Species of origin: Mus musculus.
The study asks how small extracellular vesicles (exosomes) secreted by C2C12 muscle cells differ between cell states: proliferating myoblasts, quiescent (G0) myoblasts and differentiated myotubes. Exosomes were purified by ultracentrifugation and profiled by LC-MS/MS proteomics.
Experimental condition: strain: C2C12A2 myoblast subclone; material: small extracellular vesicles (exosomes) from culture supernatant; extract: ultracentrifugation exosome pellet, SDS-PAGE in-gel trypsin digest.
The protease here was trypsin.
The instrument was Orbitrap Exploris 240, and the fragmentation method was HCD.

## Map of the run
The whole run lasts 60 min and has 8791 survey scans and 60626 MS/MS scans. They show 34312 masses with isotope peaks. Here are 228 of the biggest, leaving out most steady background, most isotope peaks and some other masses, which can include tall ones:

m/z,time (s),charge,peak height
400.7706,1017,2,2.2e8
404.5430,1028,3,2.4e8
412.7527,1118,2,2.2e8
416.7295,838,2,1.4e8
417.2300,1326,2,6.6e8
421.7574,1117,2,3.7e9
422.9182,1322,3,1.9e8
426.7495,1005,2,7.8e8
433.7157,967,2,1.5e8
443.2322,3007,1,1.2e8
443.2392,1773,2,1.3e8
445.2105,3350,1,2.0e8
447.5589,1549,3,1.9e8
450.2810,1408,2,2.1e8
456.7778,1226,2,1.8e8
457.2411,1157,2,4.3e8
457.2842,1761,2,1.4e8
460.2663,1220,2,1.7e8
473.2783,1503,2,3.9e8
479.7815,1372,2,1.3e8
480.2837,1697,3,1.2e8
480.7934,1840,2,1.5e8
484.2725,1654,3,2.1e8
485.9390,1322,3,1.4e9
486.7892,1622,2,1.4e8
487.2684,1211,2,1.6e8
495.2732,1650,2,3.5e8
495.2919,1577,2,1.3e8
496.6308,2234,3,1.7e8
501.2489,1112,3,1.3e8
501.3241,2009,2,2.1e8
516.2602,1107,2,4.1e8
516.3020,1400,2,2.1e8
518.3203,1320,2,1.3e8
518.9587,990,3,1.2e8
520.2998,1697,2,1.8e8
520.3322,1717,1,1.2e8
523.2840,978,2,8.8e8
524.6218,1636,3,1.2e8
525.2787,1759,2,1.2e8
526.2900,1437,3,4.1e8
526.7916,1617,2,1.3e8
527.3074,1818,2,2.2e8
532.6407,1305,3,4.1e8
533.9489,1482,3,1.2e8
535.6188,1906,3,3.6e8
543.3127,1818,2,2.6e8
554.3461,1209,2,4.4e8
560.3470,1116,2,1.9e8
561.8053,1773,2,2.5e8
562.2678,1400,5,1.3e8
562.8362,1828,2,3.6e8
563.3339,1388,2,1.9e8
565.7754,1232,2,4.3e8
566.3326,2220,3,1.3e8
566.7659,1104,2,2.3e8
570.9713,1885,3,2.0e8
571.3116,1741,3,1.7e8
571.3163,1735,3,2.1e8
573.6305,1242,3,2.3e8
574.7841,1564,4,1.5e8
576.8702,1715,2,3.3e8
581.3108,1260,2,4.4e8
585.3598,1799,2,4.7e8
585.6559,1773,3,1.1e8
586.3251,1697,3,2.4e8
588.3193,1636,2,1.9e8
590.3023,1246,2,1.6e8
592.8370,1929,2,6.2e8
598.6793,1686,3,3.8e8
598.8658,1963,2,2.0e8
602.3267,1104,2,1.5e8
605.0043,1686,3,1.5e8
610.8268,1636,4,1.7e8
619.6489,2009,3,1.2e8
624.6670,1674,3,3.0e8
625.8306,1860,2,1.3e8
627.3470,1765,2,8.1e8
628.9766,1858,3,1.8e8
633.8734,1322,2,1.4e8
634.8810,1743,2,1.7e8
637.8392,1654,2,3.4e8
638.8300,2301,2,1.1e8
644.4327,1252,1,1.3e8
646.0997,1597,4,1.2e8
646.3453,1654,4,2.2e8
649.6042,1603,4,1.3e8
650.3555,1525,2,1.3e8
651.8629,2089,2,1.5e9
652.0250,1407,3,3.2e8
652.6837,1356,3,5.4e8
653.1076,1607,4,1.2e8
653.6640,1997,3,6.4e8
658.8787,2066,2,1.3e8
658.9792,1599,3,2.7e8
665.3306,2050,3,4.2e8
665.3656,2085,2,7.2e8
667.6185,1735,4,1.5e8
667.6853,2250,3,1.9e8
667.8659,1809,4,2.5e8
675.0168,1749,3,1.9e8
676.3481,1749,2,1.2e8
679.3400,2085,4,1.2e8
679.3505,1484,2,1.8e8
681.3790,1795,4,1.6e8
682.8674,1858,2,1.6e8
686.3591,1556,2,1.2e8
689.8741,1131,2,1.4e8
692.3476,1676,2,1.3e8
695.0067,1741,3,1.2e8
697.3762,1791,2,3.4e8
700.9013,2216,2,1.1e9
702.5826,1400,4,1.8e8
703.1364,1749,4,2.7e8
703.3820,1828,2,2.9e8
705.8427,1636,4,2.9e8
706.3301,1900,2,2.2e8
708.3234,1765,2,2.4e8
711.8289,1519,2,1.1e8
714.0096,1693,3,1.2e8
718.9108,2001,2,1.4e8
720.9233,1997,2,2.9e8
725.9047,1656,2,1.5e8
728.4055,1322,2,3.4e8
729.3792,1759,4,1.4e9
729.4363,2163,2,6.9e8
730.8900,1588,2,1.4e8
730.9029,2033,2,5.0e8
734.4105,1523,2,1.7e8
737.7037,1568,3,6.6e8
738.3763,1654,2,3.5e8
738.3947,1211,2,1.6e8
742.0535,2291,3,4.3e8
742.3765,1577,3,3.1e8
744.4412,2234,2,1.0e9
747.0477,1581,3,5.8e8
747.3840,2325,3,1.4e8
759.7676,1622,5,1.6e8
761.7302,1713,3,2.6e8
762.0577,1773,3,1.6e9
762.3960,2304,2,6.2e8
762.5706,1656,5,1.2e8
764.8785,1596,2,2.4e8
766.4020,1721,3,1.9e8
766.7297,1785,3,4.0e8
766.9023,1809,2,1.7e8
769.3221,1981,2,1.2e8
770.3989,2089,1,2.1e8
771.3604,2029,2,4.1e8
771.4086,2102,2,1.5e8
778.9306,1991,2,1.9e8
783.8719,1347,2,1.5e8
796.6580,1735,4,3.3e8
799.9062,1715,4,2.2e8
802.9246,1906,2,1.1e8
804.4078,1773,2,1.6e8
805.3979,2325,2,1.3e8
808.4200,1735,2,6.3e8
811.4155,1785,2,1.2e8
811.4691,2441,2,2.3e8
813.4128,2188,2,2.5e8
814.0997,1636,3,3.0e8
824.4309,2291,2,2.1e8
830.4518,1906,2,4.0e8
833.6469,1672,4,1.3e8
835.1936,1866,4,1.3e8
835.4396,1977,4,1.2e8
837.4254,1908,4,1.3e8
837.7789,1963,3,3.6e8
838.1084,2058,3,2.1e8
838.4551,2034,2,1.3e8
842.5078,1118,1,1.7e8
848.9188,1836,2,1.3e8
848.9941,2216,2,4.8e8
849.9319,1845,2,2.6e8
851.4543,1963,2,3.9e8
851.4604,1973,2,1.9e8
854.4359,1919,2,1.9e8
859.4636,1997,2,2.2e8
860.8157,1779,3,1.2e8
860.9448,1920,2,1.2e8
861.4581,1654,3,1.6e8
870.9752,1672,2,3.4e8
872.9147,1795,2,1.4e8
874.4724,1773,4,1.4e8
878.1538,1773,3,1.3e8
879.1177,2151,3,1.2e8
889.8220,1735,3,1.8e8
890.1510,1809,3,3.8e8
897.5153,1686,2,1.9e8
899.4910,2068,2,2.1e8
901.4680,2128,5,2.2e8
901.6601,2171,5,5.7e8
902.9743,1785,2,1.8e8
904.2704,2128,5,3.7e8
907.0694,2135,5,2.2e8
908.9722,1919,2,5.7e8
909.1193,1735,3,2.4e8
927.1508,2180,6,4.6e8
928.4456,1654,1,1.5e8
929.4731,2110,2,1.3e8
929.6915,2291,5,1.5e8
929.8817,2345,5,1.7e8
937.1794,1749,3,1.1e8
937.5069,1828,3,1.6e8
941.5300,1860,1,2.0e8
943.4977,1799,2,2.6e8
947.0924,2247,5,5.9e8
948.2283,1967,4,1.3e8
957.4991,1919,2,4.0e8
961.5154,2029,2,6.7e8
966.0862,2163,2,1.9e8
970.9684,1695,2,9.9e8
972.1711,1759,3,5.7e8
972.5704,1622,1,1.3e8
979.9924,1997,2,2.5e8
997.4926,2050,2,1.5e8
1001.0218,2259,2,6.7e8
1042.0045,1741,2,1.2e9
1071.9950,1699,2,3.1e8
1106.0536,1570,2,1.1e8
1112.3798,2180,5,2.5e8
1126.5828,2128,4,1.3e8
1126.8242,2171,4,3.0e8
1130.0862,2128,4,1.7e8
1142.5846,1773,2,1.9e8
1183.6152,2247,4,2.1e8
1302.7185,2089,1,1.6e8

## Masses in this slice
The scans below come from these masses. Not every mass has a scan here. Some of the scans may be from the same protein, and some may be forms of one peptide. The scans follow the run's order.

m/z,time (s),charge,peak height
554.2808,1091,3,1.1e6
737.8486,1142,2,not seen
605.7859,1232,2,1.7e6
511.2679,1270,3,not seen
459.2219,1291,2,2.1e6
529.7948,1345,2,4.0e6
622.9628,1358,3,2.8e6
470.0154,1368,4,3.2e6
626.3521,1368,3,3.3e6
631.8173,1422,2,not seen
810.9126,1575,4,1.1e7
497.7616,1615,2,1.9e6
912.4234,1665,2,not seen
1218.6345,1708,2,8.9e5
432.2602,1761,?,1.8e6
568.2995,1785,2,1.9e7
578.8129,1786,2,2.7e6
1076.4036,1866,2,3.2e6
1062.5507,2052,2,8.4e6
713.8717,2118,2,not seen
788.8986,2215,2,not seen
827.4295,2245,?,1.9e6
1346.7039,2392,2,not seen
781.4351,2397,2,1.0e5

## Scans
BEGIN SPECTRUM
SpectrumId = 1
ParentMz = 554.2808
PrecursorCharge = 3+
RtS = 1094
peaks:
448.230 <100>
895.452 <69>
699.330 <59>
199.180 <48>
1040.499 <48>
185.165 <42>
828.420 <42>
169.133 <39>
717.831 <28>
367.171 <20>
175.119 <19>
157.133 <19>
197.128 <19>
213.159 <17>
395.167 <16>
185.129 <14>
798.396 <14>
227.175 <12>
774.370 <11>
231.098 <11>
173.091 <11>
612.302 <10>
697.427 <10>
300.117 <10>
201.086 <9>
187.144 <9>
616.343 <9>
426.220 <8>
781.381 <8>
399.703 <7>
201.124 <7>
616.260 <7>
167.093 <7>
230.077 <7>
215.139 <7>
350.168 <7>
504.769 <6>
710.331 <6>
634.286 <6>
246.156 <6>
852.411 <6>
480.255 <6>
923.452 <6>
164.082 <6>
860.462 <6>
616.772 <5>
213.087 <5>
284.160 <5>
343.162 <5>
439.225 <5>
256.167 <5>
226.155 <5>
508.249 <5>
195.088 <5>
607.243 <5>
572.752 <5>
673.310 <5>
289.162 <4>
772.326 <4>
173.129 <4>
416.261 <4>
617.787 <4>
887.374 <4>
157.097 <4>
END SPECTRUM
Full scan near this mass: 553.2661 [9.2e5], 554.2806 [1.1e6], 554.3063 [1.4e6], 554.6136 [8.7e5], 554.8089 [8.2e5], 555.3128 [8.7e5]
Identified fragments: 199.18 [a2]; 1040.50 [y9]; 828.42 [y7]; 717.83 [y13++]; 175.12 [y1]; 395.17 [int(AEGH)]; 227.18 [b2]; 774.37 [y14++]; 616.34 [y5]; 673.31 [y12-H2O++]; 416.26 [y3]; 617.79 [y11++]
Match: LLAEGHPDPDAELQR [0.99]
Probable co-eluting peptide: VLPVSWHNR, charge 2, m/z 554.31; its peaks: 213.16 [b2]; 289.16 [y2]; 426.22 [y3]; 612.30 [y4]; 699.33 [y5]; 798.40 [y6]; 895.45 [y7]

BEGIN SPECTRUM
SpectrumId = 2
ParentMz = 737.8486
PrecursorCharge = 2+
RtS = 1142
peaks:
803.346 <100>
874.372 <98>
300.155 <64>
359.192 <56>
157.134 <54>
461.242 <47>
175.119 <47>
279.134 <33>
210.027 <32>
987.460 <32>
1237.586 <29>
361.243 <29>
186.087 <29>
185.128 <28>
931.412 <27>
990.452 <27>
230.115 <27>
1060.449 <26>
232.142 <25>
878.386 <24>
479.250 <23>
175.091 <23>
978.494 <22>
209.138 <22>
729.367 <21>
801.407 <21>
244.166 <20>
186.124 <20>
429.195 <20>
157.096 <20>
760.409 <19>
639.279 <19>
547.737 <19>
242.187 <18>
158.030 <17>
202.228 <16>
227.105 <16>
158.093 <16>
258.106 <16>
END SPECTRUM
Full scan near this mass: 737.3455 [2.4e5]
Identified fragments: 803.35 [y7]; 300.16 [b3]; 157.13 [a2]; 175.12 [y1]; 185.13 [b2]; 931.41 [y8]; 1060.45 [y9]; 232.14 [y2]; 158.09 [y1-NH3]
Match: AIDLEQPNC[Propionamide]ADGR picked at isotope +2 [0.99]

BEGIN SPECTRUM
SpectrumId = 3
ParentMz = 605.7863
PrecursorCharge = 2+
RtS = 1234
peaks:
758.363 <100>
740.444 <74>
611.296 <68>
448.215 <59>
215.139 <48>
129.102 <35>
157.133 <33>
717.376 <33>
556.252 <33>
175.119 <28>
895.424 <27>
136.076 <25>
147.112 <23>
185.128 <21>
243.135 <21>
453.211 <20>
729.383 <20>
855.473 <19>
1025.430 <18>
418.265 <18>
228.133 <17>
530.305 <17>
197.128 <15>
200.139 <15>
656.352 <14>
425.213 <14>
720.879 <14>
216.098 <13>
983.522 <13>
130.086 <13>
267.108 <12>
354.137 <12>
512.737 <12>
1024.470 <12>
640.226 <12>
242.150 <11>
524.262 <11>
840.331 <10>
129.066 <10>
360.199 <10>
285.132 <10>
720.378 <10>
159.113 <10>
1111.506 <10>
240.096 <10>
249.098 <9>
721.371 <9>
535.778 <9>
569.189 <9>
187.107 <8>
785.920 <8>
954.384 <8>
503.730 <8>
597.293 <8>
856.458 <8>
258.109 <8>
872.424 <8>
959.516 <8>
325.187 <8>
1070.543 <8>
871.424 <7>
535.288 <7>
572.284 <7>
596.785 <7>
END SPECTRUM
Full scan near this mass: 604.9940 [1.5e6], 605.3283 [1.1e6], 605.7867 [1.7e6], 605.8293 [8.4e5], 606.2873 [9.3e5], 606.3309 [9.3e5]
Identified fragments: 758.36 [y6]; 611.30 [y5]; 448.22 [y7++]; 556.25 [y9++]; 175.12 [y1]; 895.42 [y7]; 453.21 [b4]; 425.21 [a4]; 512.74 [y8++]; 1024.47 [y8]; 524.26 [y4]; 159.11 [a2]; 1111.51 [y9]; 187.11 [b2]; 503.73 [y8-H2O++]; 596.79 [precursor-H2O++]
Match: VSEHFSAMFR [0.99]

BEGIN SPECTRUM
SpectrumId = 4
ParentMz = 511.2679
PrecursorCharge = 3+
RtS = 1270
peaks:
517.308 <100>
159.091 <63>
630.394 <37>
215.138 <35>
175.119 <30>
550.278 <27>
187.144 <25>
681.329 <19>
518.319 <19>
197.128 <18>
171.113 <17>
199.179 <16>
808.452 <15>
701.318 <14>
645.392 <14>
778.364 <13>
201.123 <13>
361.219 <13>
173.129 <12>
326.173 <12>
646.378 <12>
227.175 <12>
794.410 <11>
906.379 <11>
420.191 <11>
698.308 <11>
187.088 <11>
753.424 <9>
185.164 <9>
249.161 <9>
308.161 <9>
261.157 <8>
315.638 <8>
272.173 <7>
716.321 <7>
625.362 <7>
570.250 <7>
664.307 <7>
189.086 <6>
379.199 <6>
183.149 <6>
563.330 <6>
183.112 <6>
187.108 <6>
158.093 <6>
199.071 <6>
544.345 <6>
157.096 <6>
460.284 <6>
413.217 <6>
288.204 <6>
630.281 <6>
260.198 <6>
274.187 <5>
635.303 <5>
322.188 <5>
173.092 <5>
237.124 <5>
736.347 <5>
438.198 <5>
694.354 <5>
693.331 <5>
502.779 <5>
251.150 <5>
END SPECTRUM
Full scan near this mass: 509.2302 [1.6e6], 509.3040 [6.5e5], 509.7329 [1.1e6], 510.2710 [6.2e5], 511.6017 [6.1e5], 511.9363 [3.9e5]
Identified fragments: 517.31 [y5]; 159.09 [imm(W)]; 630.39 [y6]; 175.12 [y1]; 361.22 [y3]; 698.31 [b6-H2O]; 716.32 [b6]; 570.25 [b5-H2O]; 189.09 [a2]; 158.09 [y1-NH3]; 199.07 [b2-H2O]; 460.28 [y4]; 274.19 [y2]; 173.09 [b3++]
Match: ESKENQWLGVSVR [0.99]

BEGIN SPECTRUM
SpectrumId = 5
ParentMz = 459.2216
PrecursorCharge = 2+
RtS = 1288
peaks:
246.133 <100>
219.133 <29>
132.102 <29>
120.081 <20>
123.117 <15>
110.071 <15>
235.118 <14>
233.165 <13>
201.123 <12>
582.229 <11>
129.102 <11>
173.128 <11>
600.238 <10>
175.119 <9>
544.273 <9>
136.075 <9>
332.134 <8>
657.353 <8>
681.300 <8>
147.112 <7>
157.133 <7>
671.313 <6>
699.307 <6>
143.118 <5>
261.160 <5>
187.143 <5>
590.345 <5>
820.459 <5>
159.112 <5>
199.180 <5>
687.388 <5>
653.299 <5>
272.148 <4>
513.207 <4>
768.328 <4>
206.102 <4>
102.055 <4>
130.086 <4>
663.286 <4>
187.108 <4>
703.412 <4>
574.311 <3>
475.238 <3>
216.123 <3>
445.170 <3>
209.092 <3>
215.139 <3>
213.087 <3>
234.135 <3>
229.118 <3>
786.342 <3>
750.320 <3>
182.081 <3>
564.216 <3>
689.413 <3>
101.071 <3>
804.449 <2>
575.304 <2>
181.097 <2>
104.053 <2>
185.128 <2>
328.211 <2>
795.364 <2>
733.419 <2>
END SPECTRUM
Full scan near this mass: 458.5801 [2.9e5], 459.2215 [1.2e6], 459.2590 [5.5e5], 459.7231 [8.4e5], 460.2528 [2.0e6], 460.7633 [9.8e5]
Identified fragments: 219.13 [y2]; 132.10 [y1]; 110.07 [imm(H)]; 235.12 [b2]; 201.12 [y2-H2O]; 582.23 [b5-H2O]; 600.24 [b5]; 136.08 [imm(Y)]; 332.13 [b3-H2O]; 681.30 [b6-H2O]; 671.31 [a6]; 699.31 [b6]; 513.21 [b4]; 768.33 [b7-H2O]; 786.34 [b7]
Match: HPDYSVSL [0.98]

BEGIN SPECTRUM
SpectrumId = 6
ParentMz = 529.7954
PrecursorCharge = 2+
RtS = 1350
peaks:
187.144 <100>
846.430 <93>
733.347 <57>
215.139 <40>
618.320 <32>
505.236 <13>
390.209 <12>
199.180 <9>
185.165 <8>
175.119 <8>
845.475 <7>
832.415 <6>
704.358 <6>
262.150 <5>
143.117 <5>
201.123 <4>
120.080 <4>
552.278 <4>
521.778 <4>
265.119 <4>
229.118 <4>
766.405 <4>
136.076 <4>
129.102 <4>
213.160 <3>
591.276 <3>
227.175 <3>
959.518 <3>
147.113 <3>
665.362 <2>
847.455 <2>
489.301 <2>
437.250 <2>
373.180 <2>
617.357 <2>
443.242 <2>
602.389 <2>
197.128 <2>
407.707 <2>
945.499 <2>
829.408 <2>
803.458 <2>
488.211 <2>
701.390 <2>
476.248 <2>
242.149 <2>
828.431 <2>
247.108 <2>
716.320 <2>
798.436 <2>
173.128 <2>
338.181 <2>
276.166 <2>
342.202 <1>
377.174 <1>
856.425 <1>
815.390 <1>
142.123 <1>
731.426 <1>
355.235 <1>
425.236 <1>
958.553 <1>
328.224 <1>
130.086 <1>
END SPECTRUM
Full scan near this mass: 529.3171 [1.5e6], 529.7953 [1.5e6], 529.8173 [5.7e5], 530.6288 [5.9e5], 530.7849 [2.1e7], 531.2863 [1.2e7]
Identified fragments: 199.18 [a2]; 175.12 [y1]; 832.42 [y7]; 704.36 [y6]; 262.15 [y2]; 591.28 [y5]; 227.18 [b2]; 407.71 [y7-H2O++]; 945.50 [y8]; 476.25 [y4]; 377.17 [y3]; 815.39 [y7-NH3]; 355.24 [b3]
Match: ILQLDVDSR [0.90]

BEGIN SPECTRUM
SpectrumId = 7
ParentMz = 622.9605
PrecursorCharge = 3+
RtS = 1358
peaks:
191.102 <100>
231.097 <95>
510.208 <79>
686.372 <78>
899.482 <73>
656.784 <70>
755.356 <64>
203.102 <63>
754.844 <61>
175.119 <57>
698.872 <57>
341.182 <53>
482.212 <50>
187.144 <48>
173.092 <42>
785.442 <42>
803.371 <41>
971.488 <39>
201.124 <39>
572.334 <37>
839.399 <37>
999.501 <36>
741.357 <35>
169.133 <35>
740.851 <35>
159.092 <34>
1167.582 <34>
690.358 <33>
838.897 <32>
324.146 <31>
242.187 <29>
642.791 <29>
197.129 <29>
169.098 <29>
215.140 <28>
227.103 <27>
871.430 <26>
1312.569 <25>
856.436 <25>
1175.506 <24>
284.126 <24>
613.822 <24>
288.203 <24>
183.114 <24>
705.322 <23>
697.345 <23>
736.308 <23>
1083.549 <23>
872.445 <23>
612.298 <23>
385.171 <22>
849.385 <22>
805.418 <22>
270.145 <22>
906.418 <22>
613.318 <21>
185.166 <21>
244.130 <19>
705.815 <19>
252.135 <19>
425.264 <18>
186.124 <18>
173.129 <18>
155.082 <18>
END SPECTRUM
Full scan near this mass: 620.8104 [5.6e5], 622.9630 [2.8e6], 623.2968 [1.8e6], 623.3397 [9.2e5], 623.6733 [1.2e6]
Identified fragments: 191.10 [y2]; 510.21 [b4]; 656.78 [b12++]; 754.84 [b14++]; 341.18 [y4-H2O]; 482.21 [a4]; 173.09 [y2-H2O]; 803.37 [b15++]; 839.40 [b16++ iso1]; 159.09 [imm(W)]; 838.90 [b16++]; 1312.57 [b12]; 1175.51 [b11]; 705.32 [b13++]; 736.31 [b6]; 849.39 [b7]; 270.15 [int(PAT)]; 906.42 [b8]; 244.13 [y3-H2O]; 252.14 [int(PAT-H2O)]
Match: ADWHPELGPDGHPVPATA [0.99]

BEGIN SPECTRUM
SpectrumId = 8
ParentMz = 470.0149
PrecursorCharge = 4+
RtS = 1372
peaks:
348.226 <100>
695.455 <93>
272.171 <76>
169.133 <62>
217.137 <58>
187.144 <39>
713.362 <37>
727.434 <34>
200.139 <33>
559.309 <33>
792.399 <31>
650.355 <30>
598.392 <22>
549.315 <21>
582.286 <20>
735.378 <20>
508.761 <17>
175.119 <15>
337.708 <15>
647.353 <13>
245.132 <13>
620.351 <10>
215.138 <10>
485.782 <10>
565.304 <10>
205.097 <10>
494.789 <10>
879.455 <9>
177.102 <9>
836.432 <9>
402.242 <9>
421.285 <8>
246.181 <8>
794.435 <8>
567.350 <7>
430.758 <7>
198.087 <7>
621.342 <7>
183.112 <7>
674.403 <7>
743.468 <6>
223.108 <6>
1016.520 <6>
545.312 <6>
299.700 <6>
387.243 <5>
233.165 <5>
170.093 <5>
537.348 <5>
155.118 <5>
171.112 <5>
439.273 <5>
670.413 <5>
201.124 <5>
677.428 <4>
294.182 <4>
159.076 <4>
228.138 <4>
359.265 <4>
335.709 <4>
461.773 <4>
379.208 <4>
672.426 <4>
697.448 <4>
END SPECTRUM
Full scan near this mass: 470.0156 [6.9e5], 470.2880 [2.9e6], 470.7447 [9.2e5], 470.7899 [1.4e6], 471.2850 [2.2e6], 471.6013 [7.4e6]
Identified fragments: 272.17 [y2]; 559.31 [b10++]; 175.12 [y1]; 337.71 [b6++]; 647.35 [y5]; 485.78 [b9-H2O++]; 494.79 [b9++]; 794.44 [b14-H2O++]; 430.76 [b8++]; 674.40 [b6]; 387.24 [b7++]; 537.35 [b5]
Match: ARPVLHVSQEIFIDPR [0.99]

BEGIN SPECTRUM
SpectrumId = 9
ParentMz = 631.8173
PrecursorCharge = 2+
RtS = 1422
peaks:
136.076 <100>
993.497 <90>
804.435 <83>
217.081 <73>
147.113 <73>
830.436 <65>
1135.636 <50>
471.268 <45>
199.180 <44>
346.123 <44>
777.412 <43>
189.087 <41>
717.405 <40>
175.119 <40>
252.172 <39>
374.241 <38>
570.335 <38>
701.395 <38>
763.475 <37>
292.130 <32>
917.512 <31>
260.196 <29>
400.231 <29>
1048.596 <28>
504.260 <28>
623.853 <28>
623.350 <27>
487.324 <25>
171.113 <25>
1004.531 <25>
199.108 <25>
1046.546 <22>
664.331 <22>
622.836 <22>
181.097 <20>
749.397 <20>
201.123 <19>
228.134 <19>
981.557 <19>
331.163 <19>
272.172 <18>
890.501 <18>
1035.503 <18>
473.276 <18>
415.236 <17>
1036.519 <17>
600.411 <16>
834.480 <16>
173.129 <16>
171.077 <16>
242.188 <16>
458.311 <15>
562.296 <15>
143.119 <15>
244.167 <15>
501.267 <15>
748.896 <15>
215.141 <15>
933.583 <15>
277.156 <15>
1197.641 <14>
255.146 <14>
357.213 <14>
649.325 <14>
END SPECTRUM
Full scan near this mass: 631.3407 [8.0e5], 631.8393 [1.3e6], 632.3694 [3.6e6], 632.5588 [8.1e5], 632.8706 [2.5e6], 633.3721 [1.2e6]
Identified fragments: 804.44 [y8]; 217.08 [b2]; 471.27 [y5]; 346.12 [b3]; 189.09 [a2]; 717.41 [y7]; 175.12 [y1]; 570.34 [y6]; 917.51 [y9]; 400.23 [y4]; 1046.55 [y10]; 228.13 [int(VAG)]; 272.17 [y2]; 277.16 [y6-NH3++]; 255.15 [y2-NH3]
Match: SEELSFVAGAPR [0.90]
Probable co-eluting peptide: KSDGIYIINLK, charge 2, m/z 632.37; its peaks: 147.11 [y1]; 260.20 [y2]; 331.16 [b3]; 374.24 [y3]; 487.32 [y4]; 501.27 [b5]; 600.41 [y5]; 664.33 [b6]; 763.48 [y6]; 777.41 [b7]; 890.50 [b8]; 1048.60 [y9]; 1135.64 [y10]

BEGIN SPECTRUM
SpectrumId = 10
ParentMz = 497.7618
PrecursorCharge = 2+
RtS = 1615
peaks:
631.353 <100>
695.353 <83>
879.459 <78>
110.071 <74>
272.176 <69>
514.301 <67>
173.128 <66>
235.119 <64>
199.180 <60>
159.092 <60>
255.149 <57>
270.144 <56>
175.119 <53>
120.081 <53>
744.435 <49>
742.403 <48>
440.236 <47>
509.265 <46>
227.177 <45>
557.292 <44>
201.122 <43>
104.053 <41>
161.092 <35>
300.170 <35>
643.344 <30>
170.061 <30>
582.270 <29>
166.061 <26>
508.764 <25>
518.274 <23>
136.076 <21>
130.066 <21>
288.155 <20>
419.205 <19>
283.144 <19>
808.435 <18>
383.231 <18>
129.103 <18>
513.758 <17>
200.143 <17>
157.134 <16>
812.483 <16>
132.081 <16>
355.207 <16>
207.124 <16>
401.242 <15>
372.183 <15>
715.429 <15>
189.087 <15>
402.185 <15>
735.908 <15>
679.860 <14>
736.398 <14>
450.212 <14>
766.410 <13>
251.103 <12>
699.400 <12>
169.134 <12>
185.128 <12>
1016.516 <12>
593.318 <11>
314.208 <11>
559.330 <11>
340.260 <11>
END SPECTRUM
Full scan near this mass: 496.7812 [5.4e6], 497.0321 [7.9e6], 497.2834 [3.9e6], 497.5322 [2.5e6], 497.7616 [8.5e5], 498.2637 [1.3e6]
Identified fragments: 631.35 [y5-CH4SO]; 695.35 [y5]; 272.18 [a2]; 159.09 [imm(W)]; 175.12 [y1]; 744.44 [y6-CH4SO]; 104.05 [imm(M)]; 300.17 [b2]; 582.27 [y4]; 518.27 [y4-CH4SO]; 136.08 [imm(Y)]; 419.21 [y3]; 808.44 [y6]; 355.21 [y3-CH4SO]; 402.19 [y3-NH3]
Match: WLLYPM[Oxidation]R [0.99]
Probable co-eluting peptide: LSSLIILMPHHVEPLER, charge 4, m/z 496.78; its peaks: 201.12 [b2]; 288.16 [b3]; 514.30 [y4]; 643.34 [y5]; 742.40 [y6]

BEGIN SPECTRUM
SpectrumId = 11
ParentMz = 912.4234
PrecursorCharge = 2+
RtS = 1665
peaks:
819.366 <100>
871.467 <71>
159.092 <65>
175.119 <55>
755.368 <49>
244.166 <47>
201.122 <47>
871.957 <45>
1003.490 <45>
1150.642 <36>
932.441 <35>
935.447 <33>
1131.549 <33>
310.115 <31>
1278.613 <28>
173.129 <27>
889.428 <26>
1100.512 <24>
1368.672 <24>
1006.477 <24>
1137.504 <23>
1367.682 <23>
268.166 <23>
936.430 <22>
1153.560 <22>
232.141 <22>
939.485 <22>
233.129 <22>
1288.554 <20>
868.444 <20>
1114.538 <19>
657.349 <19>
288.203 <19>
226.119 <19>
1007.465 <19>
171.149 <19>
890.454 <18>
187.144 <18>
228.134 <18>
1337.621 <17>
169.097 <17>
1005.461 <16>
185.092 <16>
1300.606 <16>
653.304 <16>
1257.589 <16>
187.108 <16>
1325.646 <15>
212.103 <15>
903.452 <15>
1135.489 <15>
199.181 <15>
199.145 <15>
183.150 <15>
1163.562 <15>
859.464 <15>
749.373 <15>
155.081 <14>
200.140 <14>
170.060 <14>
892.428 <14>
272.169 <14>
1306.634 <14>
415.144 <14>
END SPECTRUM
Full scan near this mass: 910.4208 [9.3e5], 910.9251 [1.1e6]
Identified fragments: 819.37 [y7]; 175.12 [y1]; 755.37 [y7-CH4SO]; 201.12 [b2]; 1003.49 [y9]; 932.44 [y8]; 1131.55 [y10]; 1278.61 [y11]; 173.13 [a2]; 232.14 [y2]; 939.49 [y9-CH4SO]; 1300.61 [b12-CH4SO]
Match: ISDTEFQALPM[Oxidation]DLDGR [0.99]

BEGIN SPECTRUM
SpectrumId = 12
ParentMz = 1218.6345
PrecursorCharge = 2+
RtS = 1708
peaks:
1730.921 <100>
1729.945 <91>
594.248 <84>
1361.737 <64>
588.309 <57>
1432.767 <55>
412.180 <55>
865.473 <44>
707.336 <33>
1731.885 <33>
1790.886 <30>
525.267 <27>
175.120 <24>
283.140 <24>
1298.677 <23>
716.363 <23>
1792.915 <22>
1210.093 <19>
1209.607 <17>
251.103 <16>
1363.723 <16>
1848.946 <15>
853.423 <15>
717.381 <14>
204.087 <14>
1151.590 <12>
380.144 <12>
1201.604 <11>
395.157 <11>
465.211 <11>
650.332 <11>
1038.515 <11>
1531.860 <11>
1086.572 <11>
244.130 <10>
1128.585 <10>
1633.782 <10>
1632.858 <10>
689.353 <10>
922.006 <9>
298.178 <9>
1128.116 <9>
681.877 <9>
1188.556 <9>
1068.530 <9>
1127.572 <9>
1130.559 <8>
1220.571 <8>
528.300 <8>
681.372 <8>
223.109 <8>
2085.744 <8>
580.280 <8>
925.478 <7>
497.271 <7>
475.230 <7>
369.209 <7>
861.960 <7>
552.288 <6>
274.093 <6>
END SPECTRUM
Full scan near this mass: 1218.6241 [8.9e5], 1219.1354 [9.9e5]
Identified fragments: 1729.95 [y16]; 594.25 [b6]; 1361.74 [y12]; 588.31 [y5]; 1432.77 [y13]; 412.18 [int(PGQE)]; 865.47 [y16++]; 707.34 [b7]; 525.27 [int(PGQEL)]; 175.12 [y1]; 283.14 [int(PGQ)]; 716.36 [y6]; 1209.61 [precursor-H2O++]; 1848.95 [b18]; 853.42 [y7]; 1151.59 [y10]; 465.21 [b5]; 1038.52 [y9]; 1531.86 [y14]; 1632.86 [y15]; 922.01 [y17++]; 298.18 [int(PTV)]; 681.88 [y12++ iso1]; 681.37 [y12++]
Match: [Gln->pyro-Glu]-QAPGQELPTVAPILNAHQPSTQR [0.99]

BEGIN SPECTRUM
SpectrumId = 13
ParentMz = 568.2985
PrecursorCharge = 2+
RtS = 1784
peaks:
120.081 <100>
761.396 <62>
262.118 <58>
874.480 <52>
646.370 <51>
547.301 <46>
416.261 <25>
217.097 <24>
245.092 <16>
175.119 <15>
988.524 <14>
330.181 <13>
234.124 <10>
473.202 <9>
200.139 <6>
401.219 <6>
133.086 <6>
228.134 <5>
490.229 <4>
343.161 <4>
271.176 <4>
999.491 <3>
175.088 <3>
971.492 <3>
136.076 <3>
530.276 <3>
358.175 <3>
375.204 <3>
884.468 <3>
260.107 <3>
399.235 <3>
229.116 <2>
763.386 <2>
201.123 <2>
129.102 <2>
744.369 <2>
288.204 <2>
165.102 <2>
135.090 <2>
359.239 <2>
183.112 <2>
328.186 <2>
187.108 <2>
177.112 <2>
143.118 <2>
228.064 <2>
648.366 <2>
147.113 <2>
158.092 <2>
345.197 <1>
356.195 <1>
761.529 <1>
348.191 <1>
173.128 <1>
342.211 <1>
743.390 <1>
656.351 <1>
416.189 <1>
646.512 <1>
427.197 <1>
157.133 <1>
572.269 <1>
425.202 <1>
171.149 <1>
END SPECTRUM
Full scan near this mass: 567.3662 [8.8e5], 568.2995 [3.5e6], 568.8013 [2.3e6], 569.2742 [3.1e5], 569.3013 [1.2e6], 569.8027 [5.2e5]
Identified fragments: 120.08 [imm(F)]; 761.40 [y7]; 262.12 [b2]; 874.48 [y8]; 646.37 [y6]; 547.30 [y5]; 416.26 [y4]; 245.09 [b2-NH3]; 175.12 [y1]; 988.52 [y9]; 234.12 [a2]; 473.20 [b4-NH3]; 200.14 [int(NL-CO)]; 228.13 [int(NL)]; 490.23 [b4]; 343.16 [int(NLD)]; 271.18 [y2-NH3]; 971.49 [y9-NH3]; 530.28 [y5-NH3]; 358.18 [b3-NH3]; 375.20 [b3]; 260.11 [int(MGA)]; 399.24 [y4-NH3]; 229.12 [int(LD)]; 201.12 [int(LD-CO)]; 744.37 [y7-NH3]; 288.20 [y2]; 359.24 [y3]; 328.19 [int(LDV)]; 158.09 [y1-NH3]; 342.21 [y3-NH3]; 743.39 [y7-H2O]; 572.27 [b5-NH3]
Match: FNLDVMGAIR [0.99]

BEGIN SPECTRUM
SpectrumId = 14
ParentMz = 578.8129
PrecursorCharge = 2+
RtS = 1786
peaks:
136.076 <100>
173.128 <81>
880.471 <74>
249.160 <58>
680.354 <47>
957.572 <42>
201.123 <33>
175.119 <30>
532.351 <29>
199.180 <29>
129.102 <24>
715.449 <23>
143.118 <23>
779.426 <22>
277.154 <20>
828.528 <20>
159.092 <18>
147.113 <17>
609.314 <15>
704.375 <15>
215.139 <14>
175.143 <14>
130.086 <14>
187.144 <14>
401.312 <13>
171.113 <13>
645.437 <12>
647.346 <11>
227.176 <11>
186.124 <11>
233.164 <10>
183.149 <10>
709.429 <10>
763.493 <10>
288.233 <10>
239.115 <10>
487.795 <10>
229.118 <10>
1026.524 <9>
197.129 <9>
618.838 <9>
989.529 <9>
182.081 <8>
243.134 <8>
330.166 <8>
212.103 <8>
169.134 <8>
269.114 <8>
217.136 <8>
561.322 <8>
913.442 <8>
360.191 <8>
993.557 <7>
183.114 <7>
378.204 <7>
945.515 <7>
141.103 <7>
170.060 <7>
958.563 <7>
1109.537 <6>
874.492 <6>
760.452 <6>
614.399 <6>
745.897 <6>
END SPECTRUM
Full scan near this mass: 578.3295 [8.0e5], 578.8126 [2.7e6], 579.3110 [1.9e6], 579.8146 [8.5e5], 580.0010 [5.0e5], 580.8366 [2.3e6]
Identified fragments: 136.08 [imm(Y)]; 880.47 [y7]; 249.16 [a2]; 680.35 [y5]; 175.12 [y1]; 779.43 [y6]; 277.15 [b2]; 609.31 [y4]; 360.19 [b3-H2O]; 993.56 [y8]; 378.20 [b3]
Match: YLTVAC[Propionamide]IFR [0.99]

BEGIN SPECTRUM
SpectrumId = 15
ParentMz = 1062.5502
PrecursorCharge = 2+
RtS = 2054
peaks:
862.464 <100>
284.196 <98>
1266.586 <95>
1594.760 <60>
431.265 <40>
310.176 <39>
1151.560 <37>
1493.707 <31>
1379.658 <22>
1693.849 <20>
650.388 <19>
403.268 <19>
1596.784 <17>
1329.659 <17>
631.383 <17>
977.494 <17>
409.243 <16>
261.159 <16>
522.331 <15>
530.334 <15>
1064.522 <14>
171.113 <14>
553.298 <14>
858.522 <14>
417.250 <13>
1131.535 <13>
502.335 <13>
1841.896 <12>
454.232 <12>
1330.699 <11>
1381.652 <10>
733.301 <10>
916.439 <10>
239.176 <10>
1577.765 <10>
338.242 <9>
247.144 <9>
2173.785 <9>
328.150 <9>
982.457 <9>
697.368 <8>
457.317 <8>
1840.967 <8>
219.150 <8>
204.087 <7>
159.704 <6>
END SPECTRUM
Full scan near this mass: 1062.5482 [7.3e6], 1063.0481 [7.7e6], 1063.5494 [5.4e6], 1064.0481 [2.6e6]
Identified fragments: 862.46 [y7]; 284.20 [b3]; 1266.59 [y11]; 1594.76 [y14]; 431.27 [b4]; 310.18 [y2]; 1151.56 [y10]; 1493.71 [y13]; 1379.66 [y12]; 1693.85 [y15]; 650.39 [y5]; 403.27 [a4]; 631.38 [b6]; 977.49 [y8]; 409.24 [y3]; 261.16 [int(LF)]; 522.33 [y4]; 530.33 [b5]; 1064.52 [y9]; 171.11 [b2]; 553.30 [int(PDQLV)]; 858.52 [b8]; 502.34 [a5]; 454.23 [int(PDQL)]; 247.14 [int(FV)]; 219.15 [int(FV-CO)]
Match: GLLFVTNIDSSDPDQLVYK [0.99]

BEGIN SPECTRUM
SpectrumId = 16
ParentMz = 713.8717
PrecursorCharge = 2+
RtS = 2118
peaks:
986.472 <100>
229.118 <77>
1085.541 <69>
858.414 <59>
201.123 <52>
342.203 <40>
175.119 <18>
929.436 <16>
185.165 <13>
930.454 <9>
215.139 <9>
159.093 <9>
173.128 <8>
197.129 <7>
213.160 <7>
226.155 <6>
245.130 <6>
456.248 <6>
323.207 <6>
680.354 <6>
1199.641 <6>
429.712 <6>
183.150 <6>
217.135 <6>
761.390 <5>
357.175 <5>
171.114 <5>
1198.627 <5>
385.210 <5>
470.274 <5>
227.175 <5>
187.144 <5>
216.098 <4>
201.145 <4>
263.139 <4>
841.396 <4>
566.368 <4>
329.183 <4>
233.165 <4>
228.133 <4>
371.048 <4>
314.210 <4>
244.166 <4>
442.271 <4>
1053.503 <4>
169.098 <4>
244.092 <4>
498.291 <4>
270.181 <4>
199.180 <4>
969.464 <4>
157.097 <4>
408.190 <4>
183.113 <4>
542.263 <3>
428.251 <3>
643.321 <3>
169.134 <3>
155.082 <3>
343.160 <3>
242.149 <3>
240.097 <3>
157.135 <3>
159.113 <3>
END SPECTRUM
Identified fragments: 986.47 [y8]; 229.12 [b2]; 1085.54 [y9]; 858.41 [y6]; 201.12 [a2]; 342.20 [b3]; 175.12 [y1]; 185.17 [int(IV-CO)]; 213.16 [int(IV)]; 1199.64 [y10 iso1]; 429.71 [y6++]; 1198.63 [y10]; 227.18 [int(LI)]; 228.13 [int(VGA)]; 314.21 [a3]; 169.10 [int(AP)]; 498.29 [b5]; 270.18 [int(IVG)]; 199.18 [int(LI-CO)]; 157.10 [int(VG)]; 408.19 [int(PYF)]
Match: DLIVGAPYFFER [0.99]

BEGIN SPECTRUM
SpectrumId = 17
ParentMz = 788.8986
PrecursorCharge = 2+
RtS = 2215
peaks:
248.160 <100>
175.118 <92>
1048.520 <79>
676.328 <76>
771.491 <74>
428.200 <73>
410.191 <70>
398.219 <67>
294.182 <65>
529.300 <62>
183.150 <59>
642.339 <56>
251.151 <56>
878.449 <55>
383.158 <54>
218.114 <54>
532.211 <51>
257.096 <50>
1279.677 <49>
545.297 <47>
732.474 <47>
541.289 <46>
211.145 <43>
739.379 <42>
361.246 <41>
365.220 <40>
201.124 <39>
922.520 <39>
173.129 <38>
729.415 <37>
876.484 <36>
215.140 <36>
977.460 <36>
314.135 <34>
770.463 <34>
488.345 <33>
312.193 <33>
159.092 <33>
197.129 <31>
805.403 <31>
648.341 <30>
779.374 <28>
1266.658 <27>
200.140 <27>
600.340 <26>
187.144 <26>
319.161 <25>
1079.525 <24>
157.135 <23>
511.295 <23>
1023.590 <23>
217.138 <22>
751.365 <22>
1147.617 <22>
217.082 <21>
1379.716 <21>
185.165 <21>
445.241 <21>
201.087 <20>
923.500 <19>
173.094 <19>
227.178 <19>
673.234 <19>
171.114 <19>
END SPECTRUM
Identified fragments: 1048.52 [b9]; 676.33 [b5]; 398.22 [b3]; 294.18 [int(PLT-H2O)]; 529.30 [y5]; 251.15 [b2]; 218.11 [y2]; 545.30 [b4]; 977.46 [b8]; 312.19 [int(PLT)]; 600.34 [y6]; 319.16 [y3]; 511.30 [y5-H2O]; 201.09 [y2-NH3]
Match: LHFFMPGFAPLTAQ [0.99]

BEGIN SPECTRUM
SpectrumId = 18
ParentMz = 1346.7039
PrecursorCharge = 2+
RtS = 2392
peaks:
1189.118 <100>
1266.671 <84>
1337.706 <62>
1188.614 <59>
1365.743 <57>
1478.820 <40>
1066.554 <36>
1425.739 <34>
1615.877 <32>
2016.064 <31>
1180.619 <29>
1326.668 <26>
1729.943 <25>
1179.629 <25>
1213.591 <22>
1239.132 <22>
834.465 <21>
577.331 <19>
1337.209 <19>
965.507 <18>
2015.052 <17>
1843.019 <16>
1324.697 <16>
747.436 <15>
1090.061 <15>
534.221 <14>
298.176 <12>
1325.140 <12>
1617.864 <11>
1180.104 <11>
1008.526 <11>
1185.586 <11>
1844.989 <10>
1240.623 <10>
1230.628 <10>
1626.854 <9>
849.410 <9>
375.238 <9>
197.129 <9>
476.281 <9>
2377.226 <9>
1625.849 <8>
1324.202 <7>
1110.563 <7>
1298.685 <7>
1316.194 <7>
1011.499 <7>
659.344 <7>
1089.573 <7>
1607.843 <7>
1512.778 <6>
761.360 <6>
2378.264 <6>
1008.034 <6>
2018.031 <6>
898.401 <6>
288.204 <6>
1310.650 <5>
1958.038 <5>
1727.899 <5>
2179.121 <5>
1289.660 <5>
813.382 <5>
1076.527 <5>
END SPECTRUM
Identified fragments: 1189.12 [y22++ iso1]; 1266.67 [y12]; 1337.71 [precursor-NH3++]; 1188.61 [y22++]; 1365.74 [y13]; 1478.82 [y14]; 1066.55 [y10]; 1425.74 [b13]; 1615.88 [y15]; 2016.06 [y19 iso1]; 1326.67 [b12]; 1729.94 [y16]; 1179.63 [y11]; 1213.59 [b11]; 1239.13 [y23++]; 834.47 [y8]; 577.33 [y5]; 1337.21 [precursor-H2O++]; 965.51 [y9]; 2015.05 [y19]; 1843.02 [y17]; 747.44 [y7]; 534.22 [int(PTYGD)]; 298.18 [b3-H2O]; 1180.10 [y22-NH3++]; 1185.59 [a11]; 1230.63 [y23-NH3++]; 1626.85 [b15 iso1]; 849.41 [b8]; 375.24 [y3]; 197.13 [b2-H2O]; 476.28 [y4]; 1625.85 [b15]; 659.34 [b6-H2O]; 1089.57 [y20++]; 1607.84 [b15-H2O]; 1512.78 [b14]; 1008.03 [y19++]; 288.20 [y2]; 1958.04 [y18]; 1289.66 [y24++]; 1076.53 [b10]
Match: LTTPTYGDLNHLVSLTMSGITTSLR picked at isotope +1 [0.99]

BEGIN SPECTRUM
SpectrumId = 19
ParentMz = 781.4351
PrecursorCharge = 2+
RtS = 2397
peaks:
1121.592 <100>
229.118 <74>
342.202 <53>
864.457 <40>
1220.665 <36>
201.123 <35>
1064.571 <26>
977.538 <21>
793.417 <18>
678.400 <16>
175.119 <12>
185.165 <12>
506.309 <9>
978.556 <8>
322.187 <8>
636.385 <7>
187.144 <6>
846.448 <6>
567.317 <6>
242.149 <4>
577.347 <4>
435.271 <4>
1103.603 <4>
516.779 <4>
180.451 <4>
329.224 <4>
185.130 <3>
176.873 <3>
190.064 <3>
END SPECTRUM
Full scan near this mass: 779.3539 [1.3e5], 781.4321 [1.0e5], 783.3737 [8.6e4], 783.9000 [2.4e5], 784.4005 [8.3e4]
Identified fragments: 1121.59 [y11]; 229.12 [b2]; 342.20 [b3]; 864.46 [y8]; 1220.67 [y12]; 201.12 [a2]; 1064.57 [y10]; 977.54 [y9]; 793.42 [y7]; 175.12 [y1]; 506.31 [y4]; 322.19 [y2]; 846.45 [y8-H2O]; 567.32 [b6-H2O]; 577.35 [y5]; 435.27 [y3]
Match: DLLVGSLADTAALFR [0.99]

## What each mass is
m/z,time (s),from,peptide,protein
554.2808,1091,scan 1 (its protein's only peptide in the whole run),LLAEGHPDPDAELQR,Rbm25 (rests on one peptide)
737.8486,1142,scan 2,AIDLEQPNC[Propionamide]ADGR picked at isotope +2,Itga7
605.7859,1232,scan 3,VSEHFSAMFR,Tubb1
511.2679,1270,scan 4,ESKENQWLGVSVR,Itga7
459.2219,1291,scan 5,HPDYSVSL,-
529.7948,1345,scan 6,ILQLDVDSR,Itga7
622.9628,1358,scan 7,ADWHPELGPDGHPVPATA,Itga7
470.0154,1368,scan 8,ARPVLHVSQEIFIDPR,Itga7
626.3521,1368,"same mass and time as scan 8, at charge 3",ARPVLHVSQEIFIDPR,Itga7
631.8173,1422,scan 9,SEELSFVAGAPR,Itga7
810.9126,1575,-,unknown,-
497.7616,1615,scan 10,WLLYPM[Oxidation]R,Itga7
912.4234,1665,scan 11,ISDTEFQALPM[Oxidation]DLDGR,Itga7
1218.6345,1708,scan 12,[Gln->pyro-Glu]-QAPGQELPTVAPILNAHQPSTQR,Itga7
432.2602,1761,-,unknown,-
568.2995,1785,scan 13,FNLDVMGAIR,Itga7
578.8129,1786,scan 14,YLTVAC[Propionamide]IFR,Tubb1
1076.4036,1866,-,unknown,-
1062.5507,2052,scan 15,GLLFVTNIDSSDPDQLVYK,Itga7
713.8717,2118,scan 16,DLIVGAPYFFER,Itga7
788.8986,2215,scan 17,LHFFMPGFAPLTAQ,Tubb1
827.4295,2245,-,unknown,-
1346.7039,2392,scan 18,LTTPTYGDLNHLVSLTMSGITTSLR picked at isotope +1,Tubb1
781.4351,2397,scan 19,DLLVGSLADTAALFR,Itga7

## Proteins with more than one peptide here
- Scans 2, 4, 6, 7, 8, 9, 10, 11, 12, 13, 15, 16 and 19: 13 peptides of Integrin alpha-7 (Itga7, Q61738). These scans cover residues 34-43, 117-129, 268-286, 320-331, 380-391, 500-543, 649-671, 702-717, 918-924, 945-953 and 1162-1179 of its 1179 residues.
- Scans 3, 14, 17 and 18: 4 peptides of Tubulin beta-1 chain (Tubb1, A2AQ07). These scans cover residues 217-241, 263-276, 310-318 and 381-390 of its 451 residues.